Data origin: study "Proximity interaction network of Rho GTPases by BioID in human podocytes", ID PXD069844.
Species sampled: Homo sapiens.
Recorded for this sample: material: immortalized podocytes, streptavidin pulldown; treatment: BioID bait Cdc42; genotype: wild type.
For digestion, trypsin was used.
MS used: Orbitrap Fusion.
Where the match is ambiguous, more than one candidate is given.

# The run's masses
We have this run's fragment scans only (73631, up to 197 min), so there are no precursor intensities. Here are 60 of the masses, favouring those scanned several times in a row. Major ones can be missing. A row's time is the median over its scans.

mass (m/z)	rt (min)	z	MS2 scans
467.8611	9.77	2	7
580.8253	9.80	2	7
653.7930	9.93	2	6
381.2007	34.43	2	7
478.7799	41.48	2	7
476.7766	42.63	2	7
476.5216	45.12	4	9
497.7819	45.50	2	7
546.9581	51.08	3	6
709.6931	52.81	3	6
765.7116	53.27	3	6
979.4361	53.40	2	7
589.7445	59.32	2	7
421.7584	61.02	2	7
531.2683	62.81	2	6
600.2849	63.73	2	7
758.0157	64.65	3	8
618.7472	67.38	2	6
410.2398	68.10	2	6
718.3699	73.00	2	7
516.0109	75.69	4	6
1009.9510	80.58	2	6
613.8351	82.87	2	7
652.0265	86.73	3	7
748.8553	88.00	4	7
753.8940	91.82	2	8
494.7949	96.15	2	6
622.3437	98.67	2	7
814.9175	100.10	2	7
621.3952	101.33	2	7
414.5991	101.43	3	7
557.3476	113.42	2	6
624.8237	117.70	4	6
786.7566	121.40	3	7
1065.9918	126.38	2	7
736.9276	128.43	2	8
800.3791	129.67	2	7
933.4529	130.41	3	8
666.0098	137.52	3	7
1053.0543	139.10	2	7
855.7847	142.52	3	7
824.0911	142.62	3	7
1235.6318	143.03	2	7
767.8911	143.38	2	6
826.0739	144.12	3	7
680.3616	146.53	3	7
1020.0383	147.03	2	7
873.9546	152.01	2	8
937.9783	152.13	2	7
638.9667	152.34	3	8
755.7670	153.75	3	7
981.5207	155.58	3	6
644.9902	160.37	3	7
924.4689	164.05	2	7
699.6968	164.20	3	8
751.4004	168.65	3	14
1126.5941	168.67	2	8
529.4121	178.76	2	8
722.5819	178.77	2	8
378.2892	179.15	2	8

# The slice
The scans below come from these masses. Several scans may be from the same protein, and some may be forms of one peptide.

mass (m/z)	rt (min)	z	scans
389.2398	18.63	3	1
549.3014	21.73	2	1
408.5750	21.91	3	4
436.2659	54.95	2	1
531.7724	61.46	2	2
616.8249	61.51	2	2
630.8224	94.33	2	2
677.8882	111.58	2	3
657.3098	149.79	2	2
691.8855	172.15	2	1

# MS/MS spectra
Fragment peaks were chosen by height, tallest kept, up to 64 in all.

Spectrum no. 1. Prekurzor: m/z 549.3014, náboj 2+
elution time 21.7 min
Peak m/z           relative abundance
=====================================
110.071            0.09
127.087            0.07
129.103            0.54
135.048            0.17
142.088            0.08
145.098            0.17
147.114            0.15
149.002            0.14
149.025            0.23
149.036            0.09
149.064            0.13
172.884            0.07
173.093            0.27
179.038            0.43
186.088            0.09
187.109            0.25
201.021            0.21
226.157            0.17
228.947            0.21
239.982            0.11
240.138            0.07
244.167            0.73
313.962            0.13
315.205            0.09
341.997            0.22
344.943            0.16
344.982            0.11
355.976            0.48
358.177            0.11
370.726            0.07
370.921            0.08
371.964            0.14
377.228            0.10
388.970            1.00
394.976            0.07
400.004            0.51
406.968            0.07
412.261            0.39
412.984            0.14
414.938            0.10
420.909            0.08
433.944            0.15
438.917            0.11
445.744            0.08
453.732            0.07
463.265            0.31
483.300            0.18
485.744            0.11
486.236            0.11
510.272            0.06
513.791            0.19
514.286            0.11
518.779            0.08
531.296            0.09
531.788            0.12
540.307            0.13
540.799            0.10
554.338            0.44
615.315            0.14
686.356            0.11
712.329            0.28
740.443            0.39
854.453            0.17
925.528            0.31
Explained peaks: 147.11 [y(1)+] | 244.17 [y(2)+] | 315.21 [y(3)+] | 412.26 [y(4)+] | 483.30 [y(5)+] | 554.34 [y(6)+] | 740.44 [y(7)+] | 370.73 [y(7)++] | 925.53 [y(9)+] | 463.27 [y(9)++] | 513.79 [y(10)++] | 173.09 [b(2)+] | 358.18 [b(4)+] | 615.32 [b(6)+] | 686.36 [b(7)+] | 854.45 [b(9)+] | 129.10 [y(1)-H2O+] | 226.16 [y(2)-H2O+] | 145.10 [a(2)+] | 540.31 [p-H2O++] | 540.80 [p-NH3++] | 240.14 [AAP internal]
Sequence: ATGQK(+58.01)AAPAPK
Confidence: 75%
Source protein: Large ribosomal subunit protein eL14 (RPL14, P50914), if the peptide is right

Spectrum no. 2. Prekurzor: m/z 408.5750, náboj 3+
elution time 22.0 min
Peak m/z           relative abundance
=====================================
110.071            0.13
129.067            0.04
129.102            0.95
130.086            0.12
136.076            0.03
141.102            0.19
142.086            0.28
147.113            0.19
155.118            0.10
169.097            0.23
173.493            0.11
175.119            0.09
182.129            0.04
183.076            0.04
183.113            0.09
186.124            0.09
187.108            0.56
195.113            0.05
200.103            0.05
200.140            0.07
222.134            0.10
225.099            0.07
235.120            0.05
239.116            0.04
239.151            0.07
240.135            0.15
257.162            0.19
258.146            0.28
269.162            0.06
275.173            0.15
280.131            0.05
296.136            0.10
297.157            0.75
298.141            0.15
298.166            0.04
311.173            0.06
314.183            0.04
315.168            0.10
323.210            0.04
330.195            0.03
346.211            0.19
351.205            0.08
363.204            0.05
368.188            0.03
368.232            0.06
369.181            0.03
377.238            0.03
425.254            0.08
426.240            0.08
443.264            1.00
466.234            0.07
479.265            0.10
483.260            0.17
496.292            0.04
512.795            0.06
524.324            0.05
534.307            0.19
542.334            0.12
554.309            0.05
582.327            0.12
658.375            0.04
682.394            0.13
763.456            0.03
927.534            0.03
Explained peaks: 147.11 [y(1)+] | 275.17 [y(2)+] | 346.21 [y(3)+] | 443.26 [y(4)+] | 222.13 [y(4)++] | 542.33 [y(5)+] | 927.53 [y(8)+] | 512.80 [y(9)++] | 200.14 [b(2)+] | 368.23 [b(4)+] | 496.29 [b(5)+] | 682.39 [b(6)+] | 129.10 [y(1)-H2O+] | 130.09 [y(1)-NH3+] | 257.16 [y(2)-H2O+] | 258.15 [y(2)-NH3+] | 425.25 [y(4)-H2O+] | 426.24 [y(4)-NH3+] | 182.13 [b(2)-H2O+] | 183.11 [b(2)-NH3+] | 351.21 [b(4)-NH3+] | 479.27 [b(5)-NH3+] | 240.14 [b(5)-NH3++] | 763.46 [b(7)-H2O+] | 297.16 [PAQ internal] | 483.26 [PAQK(+58.01) internal] | 582.33 [PAQK(+58.01)V internal]
Sequence: KAPAQK(+58.01)VPAQK
Confidence: 75%
Source protein: Large ribosomal subunit protein eL14 (RPL14, P50914), if the peptide is right

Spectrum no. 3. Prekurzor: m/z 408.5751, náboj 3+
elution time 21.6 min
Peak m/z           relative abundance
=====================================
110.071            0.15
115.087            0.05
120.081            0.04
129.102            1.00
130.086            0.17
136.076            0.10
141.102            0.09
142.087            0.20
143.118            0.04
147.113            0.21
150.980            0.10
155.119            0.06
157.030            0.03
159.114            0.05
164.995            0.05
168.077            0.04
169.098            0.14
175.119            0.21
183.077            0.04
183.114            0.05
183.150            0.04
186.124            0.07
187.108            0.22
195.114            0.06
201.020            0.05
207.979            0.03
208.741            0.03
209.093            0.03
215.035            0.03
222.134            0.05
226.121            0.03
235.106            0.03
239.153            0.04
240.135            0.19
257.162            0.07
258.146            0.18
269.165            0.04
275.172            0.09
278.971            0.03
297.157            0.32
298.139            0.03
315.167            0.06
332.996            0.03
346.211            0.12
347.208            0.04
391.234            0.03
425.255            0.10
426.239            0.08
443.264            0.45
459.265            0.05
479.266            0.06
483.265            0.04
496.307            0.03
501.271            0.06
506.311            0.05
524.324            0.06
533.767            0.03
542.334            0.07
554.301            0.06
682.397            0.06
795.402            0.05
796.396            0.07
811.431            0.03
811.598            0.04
Explained peaks: 147.11 [y(1)+] | 275.17 [y(2)+] | 346.21 [y(3)+] | 443.26 [y(4)+] | 222.13 [y(4)++] | 542.33 [y(5)+] | 258.15 [b(2)+] | 426.24 [b(4)+] | 554.30 [b(5)+] | 682.40 [b(6)+] | 391.23 [b(7)++] | 129.10 [y(1)-H2O+] | 130.09 [y(1)-NH3+] | 257.16 [y(2)-H2O+] | 425.26 [y(4)-H2O+] | 240.14 [b(2)-H2O+] | 169.10 [b(3)-H2O++] | 159.11 [a(1)+] | 297.16 [PAQ internal] | 524.32 [PAQKV internal]
Sequence: K(+58.01)APAQKVPAQK
Confidence: 70%
Source protein: Large ribosomal subunit protein eL14 (RPL14, P50914), if the peptide is right

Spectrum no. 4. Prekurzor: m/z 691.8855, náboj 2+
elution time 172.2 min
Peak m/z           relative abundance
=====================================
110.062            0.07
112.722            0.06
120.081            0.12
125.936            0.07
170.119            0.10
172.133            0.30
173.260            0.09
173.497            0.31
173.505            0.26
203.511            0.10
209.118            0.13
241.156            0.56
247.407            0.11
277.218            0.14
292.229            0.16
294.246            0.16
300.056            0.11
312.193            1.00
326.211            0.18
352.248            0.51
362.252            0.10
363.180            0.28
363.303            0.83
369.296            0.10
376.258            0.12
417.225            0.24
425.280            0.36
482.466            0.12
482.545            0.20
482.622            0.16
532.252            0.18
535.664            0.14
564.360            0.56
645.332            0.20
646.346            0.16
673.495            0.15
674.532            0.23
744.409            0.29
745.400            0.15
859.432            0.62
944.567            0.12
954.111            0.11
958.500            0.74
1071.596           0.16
Explained peaks: 417.23 [y(3)+] | 532.25 [y(4)+] | 645.33 [y(5)+] | 744.41 [y(6)+] | 859.43 [y(7)+] | 958.50 [y(8)+] | 1071.60 [y(9)+] | 241.16 [b(2)+] | 312.19 [b(3)+] | 425.28 [b(4)+]
Sequence: (+27.99)-LVAIVDVIDQNR
Confidence: 90%
Source protein: Large ribosomal subunit protein eL14 (RPL14, P50914)

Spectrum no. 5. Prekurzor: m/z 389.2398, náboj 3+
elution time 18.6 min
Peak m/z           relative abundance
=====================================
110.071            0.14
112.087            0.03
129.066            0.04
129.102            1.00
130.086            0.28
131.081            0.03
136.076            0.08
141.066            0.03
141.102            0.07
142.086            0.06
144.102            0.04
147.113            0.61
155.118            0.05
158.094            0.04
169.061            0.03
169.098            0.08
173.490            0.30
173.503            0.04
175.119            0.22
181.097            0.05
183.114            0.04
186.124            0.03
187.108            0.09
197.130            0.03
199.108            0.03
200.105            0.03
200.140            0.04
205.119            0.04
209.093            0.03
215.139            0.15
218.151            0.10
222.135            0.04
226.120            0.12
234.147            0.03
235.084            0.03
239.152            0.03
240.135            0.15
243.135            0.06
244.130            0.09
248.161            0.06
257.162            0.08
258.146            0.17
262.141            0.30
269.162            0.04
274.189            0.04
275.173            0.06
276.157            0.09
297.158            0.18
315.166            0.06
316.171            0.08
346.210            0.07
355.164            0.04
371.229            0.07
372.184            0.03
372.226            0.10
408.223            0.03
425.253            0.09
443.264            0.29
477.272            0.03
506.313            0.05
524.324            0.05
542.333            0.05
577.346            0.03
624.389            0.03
Explained peaks: 147.11 [y(1)+] | 275.17 [y(2)+] | 346.21 [y(3)+] | 443.26 [y(4)+] | 222.14 [y(4)++] | 542.33 [y(5)+] | 200.14 [b(2)+] | 624.39 [b(6)+] | 129.10 [y(1)-H2O+] | 130.09 [y(1)-NH3+] | 257.16 [y(2)-H2O+] | 258.15 [y(2)-NH3+] | 425.25 [y(4)-H2O+] | 183.11 [b(2)-NH3+] | 240.14 [b(5)-NH3++] | 297.16 [PAQ internal] | 524.32 [PAQKV internal]
Sequence: KAPAQKVPAQK
Confidence: 99%
Source protein: Large ribosomal subunit protein eL14 (RPL14, P50914)

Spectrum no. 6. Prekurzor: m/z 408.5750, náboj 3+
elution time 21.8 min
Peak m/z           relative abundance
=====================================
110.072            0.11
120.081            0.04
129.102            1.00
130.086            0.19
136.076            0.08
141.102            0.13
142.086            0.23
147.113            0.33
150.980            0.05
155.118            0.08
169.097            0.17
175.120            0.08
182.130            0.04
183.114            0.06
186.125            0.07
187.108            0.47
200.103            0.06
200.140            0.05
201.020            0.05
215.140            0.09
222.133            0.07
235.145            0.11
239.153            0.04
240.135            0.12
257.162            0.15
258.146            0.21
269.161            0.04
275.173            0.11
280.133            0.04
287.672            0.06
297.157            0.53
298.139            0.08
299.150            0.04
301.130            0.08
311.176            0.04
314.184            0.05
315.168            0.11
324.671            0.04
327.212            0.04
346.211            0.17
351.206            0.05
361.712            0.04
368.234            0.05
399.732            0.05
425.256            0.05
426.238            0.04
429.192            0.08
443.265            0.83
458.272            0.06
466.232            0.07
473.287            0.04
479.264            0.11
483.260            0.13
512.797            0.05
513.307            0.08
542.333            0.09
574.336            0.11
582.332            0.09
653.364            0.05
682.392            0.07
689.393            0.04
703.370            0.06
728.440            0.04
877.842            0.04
Compared with scan 5, the neutral mass is about 58.01 Da heavier. Shared peaks include scan 5's b(2)+, y(1)+, y(2)+, y(3)+, y(4)+, y(4)++ and y(5)+. Moved by the same mass: scan 5's b(6)+ to 682.39.
Explained peaks: 147.11 [y(1)+] | 275.17 [y(2)+] | 346.21 [y(3)+] | 443.27 [y(4)+] | 222.13 [y(4)++] | 542.33 [y(5)+] | 728.44 [y(6)+] | 512.80 [y(9)++] | 200.14 [b(2)+] | 368.23 [b(4)+] | 682.39 [b(6)+] | 129.10 [y(1)-H2O+] | 130.09 [y(1)-NH3+] | 257.16 [y(2)-H2O+] | 258.15 [y(2)-NH3+] | 425.26 [y(4)-H2O+] | 426.24 [y(4)-NH3+] | 182.13 [b(2)-H2O+] | 183.11 [b(2)-NH3+] | 351.21 [b(4)-NH3+] | 479.26 [b(5)-NH3+] | 240.14 [b(5)-NH3++] | 297.16 [PAQ internal] | 483.26 [PAQK(+58.01) internal] | 582.33 [PAQK(+58.01)V internal]
Sequence: KAPAQK(+58.01)VPAQK
Confidence: 75%
Source protein: Large ribosomal subunit protein eL14 (RPL14, P50914), if the peptide is right

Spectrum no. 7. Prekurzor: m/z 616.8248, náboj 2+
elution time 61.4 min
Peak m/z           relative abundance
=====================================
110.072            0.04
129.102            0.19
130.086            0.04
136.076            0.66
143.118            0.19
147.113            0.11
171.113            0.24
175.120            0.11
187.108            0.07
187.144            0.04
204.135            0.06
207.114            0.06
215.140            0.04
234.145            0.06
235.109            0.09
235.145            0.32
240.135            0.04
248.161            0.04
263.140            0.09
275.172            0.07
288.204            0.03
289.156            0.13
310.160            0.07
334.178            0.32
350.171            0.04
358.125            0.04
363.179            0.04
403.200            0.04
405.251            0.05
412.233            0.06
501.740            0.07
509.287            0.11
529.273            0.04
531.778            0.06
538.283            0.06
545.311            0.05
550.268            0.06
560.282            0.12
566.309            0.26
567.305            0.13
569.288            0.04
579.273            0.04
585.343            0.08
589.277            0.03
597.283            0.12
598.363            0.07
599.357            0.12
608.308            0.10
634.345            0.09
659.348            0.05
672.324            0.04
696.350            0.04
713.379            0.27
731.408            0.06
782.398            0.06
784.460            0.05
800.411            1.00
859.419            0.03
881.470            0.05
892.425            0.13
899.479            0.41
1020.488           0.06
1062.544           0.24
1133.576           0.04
Explained peaks: 147.11 [y(1)+] | 204.14 [y(2)+] | 275.17 [y(3)+] | 412.23 [y(4)+] | 509.29 [y(5)+] | 566.31 [y(6)+] | 713.38 [y(7)+] | 800.41 [y(8)+] | 899.48 [y(9)+] | 1062.54 [y(10)+] | 531.78 [y(10)++] | 1133.58 [y(11)+] | 171.11 [b(2)+] | 334.18 [b(3)+] | 129.10 [y(1)-H2O+] | 130.09 [y(1)-NH3+] | 187.11 [y(2)-NH3+] | 696.35 [y(7)-NH3+] | 782.40 [y(8)-H2O+] | 881.47 [y(9)-H2O+] | 143.12 [a(2)+] | 608.31 [p-NH3++] | 207.11 [AY-CO internal] | 235.11 [AY internal] | 235.15 [YV-CO internal] | 263.14 [YV internal] | 350.17 [YVS internal] | 363.18 [GPHA internal] | 110.07 [H immonium] | 136.08 [Y immonium]
Sequence: VAYVSFGPHAGK
Confidence: 99%
Source protein: Large ribosomal subunit protein eL14 (RPL14, P50914)

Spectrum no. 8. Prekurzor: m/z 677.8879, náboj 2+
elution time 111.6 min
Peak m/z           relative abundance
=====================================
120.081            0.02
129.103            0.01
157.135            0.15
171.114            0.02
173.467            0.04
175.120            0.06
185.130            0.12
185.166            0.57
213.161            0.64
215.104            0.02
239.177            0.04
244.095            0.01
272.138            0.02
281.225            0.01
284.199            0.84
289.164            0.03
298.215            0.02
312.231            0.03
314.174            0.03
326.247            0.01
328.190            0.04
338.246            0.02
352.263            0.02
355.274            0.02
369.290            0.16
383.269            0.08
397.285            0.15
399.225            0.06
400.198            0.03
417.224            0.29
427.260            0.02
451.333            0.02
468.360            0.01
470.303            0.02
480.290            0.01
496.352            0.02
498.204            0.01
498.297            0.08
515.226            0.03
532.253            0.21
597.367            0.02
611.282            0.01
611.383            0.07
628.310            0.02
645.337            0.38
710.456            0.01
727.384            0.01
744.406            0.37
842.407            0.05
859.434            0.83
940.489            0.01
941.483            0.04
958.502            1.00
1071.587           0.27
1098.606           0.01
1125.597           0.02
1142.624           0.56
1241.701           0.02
Compared with scan 4, the neutral mass is about 28.00 Da lighter. The peaks in common include that scan's y(3)+, y(4)+, y(5)+, y(6)+, y(7)+, y(8)+ and y(9)+. Moved by the same mass: that scan's b(2)+ to 213.16, b(3)+ to 284.20, b(4)+ to 397.29.
Explained peaks: 175.12 [y(1)+] | 289.16 [y(2)+] | 417.22 [y(3)+] | 532.25 [y(4)+] | 645.34 [y(5)+] | 744.41 [y(6)+] | 859.43 [y(7)+] | 958.50 [y(8)+] | 1071.59 [y(9)+] | 1142.62 [y(10)+] | 1241.70 [y(11)+] | 213.16 [b(2)+] | 284.20 [b(3)+] | 397.29 [b(4)+] | 496.35 [b(5)+] | 611.38 [b(6)+] | 710.46 [b(7)+] | 272.14 [y(2)-NH3+] | 400.20 [y(3)-NH3+] | 515.23 [y(4)-NH3+] | 628.31 [y(5)-NH3+] | 727.38 [y(6)-NH3+] | 842.41 [y(7)-NH3+] | 940.49 [y(8)-H2O+] | 941.48 [y(8)-NH3+] | 1125.60 [y(10)-NH3+] | 185.17 [a(2)+] | 369.29 [a(4)+] | 468.36 [a(5)+] | 157.14 [AI-CO internal] | 171.11 [VA internal] | 185.13 [AI internal] | 215.10 [VD internal] | 244.10 [DQ internal] | 314.17 [VDV internal] | 328.19 [IVD internal] | 383.27 [VAIV internal] | 399.23 [AIVD internal] | 427.26 [IVDV internal]
Sequence: LVAIVDVIDQNR
Confidence: 99%
Source protein: Large ribosomal subunit protein eL14 (RPL14, P50914)

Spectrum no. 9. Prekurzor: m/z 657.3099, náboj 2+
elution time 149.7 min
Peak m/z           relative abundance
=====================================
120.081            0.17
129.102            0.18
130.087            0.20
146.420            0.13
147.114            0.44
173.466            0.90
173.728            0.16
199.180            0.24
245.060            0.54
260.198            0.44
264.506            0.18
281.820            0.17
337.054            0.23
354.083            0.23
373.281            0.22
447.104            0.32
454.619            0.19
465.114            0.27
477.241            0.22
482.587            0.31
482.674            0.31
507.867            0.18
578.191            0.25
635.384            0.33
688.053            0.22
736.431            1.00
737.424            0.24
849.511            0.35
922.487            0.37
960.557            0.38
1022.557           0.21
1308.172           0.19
Explained peaks: 147.11 [y(1)+] | 260.20 [y(2)+] | 373.28 [y(3)+] | 635.38 [y(5)+] | 736.43 [y(6)+] | 849.51 [y(7)+] | 337.05 [b(2)+] | 465.11 [b(3)+] | 578.19 [b(4)+] | 129.10 [y(1)-H2O+] | 130.09 [y(1)-NH3+] | 447.10 [b(3)-H2O+] | 120.08 [F immonium]
Sequence: (+27.99)-C(+58.01)M(+15.99)QLTDFILK
Confidence: 90%
Source protein: Large ribosomal subunit protein eL14 (RPL14, P50914)

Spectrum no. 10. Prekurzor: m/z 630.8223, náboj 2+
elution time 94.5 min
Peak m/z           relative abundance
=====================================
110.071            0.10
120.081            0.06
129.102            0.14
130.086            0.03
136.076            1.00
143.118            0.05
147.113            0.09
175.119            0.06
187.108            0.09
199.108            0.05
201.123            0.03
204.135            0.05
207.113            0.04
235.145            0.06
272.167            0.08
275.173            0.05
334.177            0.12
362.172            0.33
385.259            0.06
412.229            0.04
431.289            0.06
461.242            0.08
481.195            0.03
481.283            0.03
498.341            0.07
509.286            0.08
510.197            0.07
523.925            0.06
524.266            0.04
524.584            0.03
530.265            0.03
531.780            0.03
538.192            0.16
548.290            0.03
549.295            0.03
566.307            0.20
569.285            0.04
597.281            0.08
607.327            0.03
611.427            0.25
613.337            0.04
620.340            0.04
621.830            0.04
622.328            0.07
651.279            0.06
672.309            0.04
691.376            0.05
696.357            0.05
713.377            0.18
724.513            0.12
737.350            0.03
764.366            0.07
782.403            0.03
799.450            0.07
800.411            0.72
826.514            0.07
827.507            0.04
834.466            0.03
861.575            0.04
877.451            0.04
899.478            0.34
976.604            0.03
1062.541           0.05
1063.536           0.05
Compared with scan 7, this peptide measures about 28.00 Da heavier. The peaks in common include scan 7's y(4)+, y(5)+, y(6)+, y(7)+, y(8)+, y(9)+, y(10)+ and y(10)++. Shifted by that mass: scan 7's b(2)+ to 199.11, b(3)+ to 362.17.
Explained peaks: 147.11 [y(1)+] | 204.14 [y(2)+] | 275.17 [y(3)+] | 412.23 [y(4)+] | 509.29 [y(5)+] | 566.31 [y(6)+] | 713.38 [y(7)+] | 800.41 [y(8)+] | 899.48 [y(9)+] | 1062.54 [y(10)+] | 531.78 [y(10)++] | 199.11 [b(2)+] | 362.17 [b(3)+] | 461.24 [b(4)+] | 129.10 [y(1)-H2O+] | 130.09 [y(1)-NH3+] | 187.11 [y(2)-NH3+] | 696.36 [y(7)-NH3+] | 782.40 [y(8)-H2O+] | 530.27 [b(5)-H2O+] | 334.18 [a(3)+] | 110.07 [H immonium] | 120.08 [F immonium] | 136.08 [Y immonium] | 1063.54 [y(10)+ M+1]
Sequence: (+27.99)-VAYVSFGPHAGK
Confidence: 90%
Source protein: Large ribosomal subunit protein eL14 (RPL14, P50914)

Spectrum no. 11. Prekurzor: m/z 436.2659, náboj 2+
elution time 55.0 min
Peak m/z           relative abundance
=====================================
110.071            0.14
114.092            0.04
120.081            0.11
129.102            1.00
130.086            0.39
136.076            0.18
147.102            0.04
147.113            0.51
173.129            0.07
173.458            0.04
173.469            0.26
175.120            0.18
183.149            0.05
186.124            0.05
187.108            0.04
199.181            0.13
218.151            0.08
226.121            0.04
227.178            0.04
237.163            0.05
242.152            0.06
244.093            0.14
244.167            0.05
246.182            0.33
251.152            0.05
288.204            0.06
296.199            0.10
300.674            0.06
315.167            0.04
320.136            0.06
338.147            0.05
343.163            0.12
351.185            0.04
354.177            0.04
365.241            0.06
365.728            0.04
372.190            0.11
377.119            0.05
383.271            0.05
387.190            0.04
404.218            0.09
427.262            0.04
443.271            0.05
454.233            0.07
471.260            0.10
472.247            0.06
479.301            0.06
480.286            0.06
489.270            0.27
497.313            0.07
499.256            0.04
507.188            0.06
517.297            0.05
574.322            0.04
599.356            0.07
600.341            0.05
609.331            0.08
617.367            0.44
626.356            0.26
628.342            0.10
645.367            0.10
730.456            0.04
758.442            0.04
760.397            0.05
Explained peaks: 147.11 [y(1)+] | 246.18 [y(2)+] | 489.27 [y(4)+] | 617.37 [y(5)+] | 730.46 [y(6)+] | 365.73 [y(6)++] | 383.27 [b(3)+] | 497.31 [b(4)+] | 626.36 [b(5)+] | 129.10 [y(1)-H2O+] | 130.09 [y(1)-NH3+] | 471.26 [y(4)-H2O+] | 472.25 [y(4)-NH3+] | 599.36 [y(5)-H2O+] | 600.34 [y(5)-NH3+] | 300.67 [y(5)-NH3++] | 237.16 [b(2)-H2O+] | 479.30 [b(4)-H2O+] | 480.29 [b(4)-NH3+] | 609.33 [b(5)-NH3+] | 114.09 [a(1)+] | 227.18 [a(2)+] | 427.26 [p-H2O++] | 244.09 [NE internal] | 343.16 [NEV internal] | 372.19 [KNE internal]
Sequence: (+27.99)-IIKNEVK
Confidence: 90%
Source protein: Large ribosomal subunit protein eL14 (RPL14, P50914)

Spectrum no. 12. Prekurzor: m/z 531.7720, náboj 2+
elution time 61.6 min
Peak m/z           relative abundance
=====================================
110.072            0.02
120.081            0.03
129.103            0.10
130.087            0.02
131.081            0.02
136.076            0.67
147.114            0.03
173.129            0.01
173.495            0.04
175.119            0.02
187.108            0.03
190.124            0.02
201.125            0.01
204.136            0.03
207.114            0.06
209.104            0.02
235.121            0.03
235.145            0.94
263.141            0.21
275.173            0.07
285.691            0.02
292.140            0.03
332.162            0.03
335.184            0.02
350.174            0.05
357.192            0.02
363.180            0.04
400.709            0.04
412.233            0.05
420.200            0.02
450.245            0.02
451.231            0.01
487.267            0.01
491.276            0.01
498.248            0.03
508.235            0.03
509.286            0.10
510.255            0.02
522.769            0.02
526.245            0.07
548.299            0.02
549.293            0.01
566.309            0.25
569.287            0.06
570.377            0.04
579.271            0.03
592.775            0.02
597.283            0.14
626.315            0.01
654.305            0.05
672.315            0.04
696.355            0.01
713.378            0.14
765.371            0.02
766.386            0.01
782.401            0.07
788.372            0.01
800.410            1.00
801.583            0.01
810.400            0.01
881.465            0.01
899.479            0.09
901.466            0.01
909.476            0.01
Relative to scan 7, this peptide measures about 170.11 Da lighter. The peaks in common include that scan's y(2)+, y(3)+, y(4)+, y(5)+, y(6)+, y(7)+, y(8)+ and y(9)+.
Explained peaks: 147.11 [y(1)+] | 204.14 [y(2)+] | 275.17 [y(3)+] | 412.23 [y(4)+] | 509.29 [y(5)+] | 566.31 [y(6)+] | 713.38 [y(7)+] | 357.19 [y(7)++] | 800.41 [y(8)+] | 400.71 [y(8)++] | 899.48 [y(9)+] | 450.25 [y(9)++] | 263.14 [b(2)+] | 350.17 [b(3)+] | 788.37 [b(7)+] | 129.10 [y(1)-H2O+] | 130.09 [y(1)-NH3+] | 187.11 [y(2)-NH3+] | 696.36 [y(7)-NH3+] | 782.40 [y(8)-H2O+] | 881.47 [y(9)-H2O+] | 332.16 [b(3)-H2O+] | 235.15 [a(2)+] | 522.77 [p-H2O++] | 209.10 [HA internal] | 235.12 [PH internal] | 292.14 [GPH internal] | 363.18 [GPHA internal] | 110.07 [H immonium] | 120.08 [F immonium] | 136.08 [Y immonium]
Sequence: YVSFGPHAGK
Confidence: 99%
Source protein: Large ribosomal subunit protein eL14 (RPL14, P50914)

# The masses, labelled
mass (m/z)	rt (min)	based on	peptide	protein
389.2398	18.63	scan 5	KAPAQKVPAQK	RPL14
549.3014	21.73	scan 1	ATGQK(+58.01)AAPAPK (uncertain)	RPL14, if the peptide is right
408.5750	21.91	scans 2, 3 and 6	KAPAQK(+58.01)VPAQK (uncertain)	RPL14, if the peptide is right
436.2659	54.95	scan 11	(+27.99)-IIKNEVK	RPL14
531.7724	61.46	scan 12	YVSFGPHAGK	RPL14
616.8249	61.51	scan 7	VAYVSFGPHAGK	RPL14
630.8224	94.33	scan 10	(+27.99)-VAYVSFGPHAGK	RPL14
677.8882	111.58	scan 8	LVAIVDVIDQNR	RPL14
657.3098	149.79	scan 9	(+27.99)-C(+58.01)M(+15.99)QLTDFILK	RPL14
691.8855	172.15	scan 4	(+27.99)-LVAIVDVIDQNR	RPL14

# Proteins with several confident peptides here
- Scans 4, 5, 7, 8, 9, 10, 11 and 12: 6 peptides of Large ribosomal subunit protein eL14 (RPL14, P50914). These scans cover residues 12-35, 54-63, 122-128 and 172-182 of its 215 residues. Scans 1, 2, 3 and 6 may belong here too.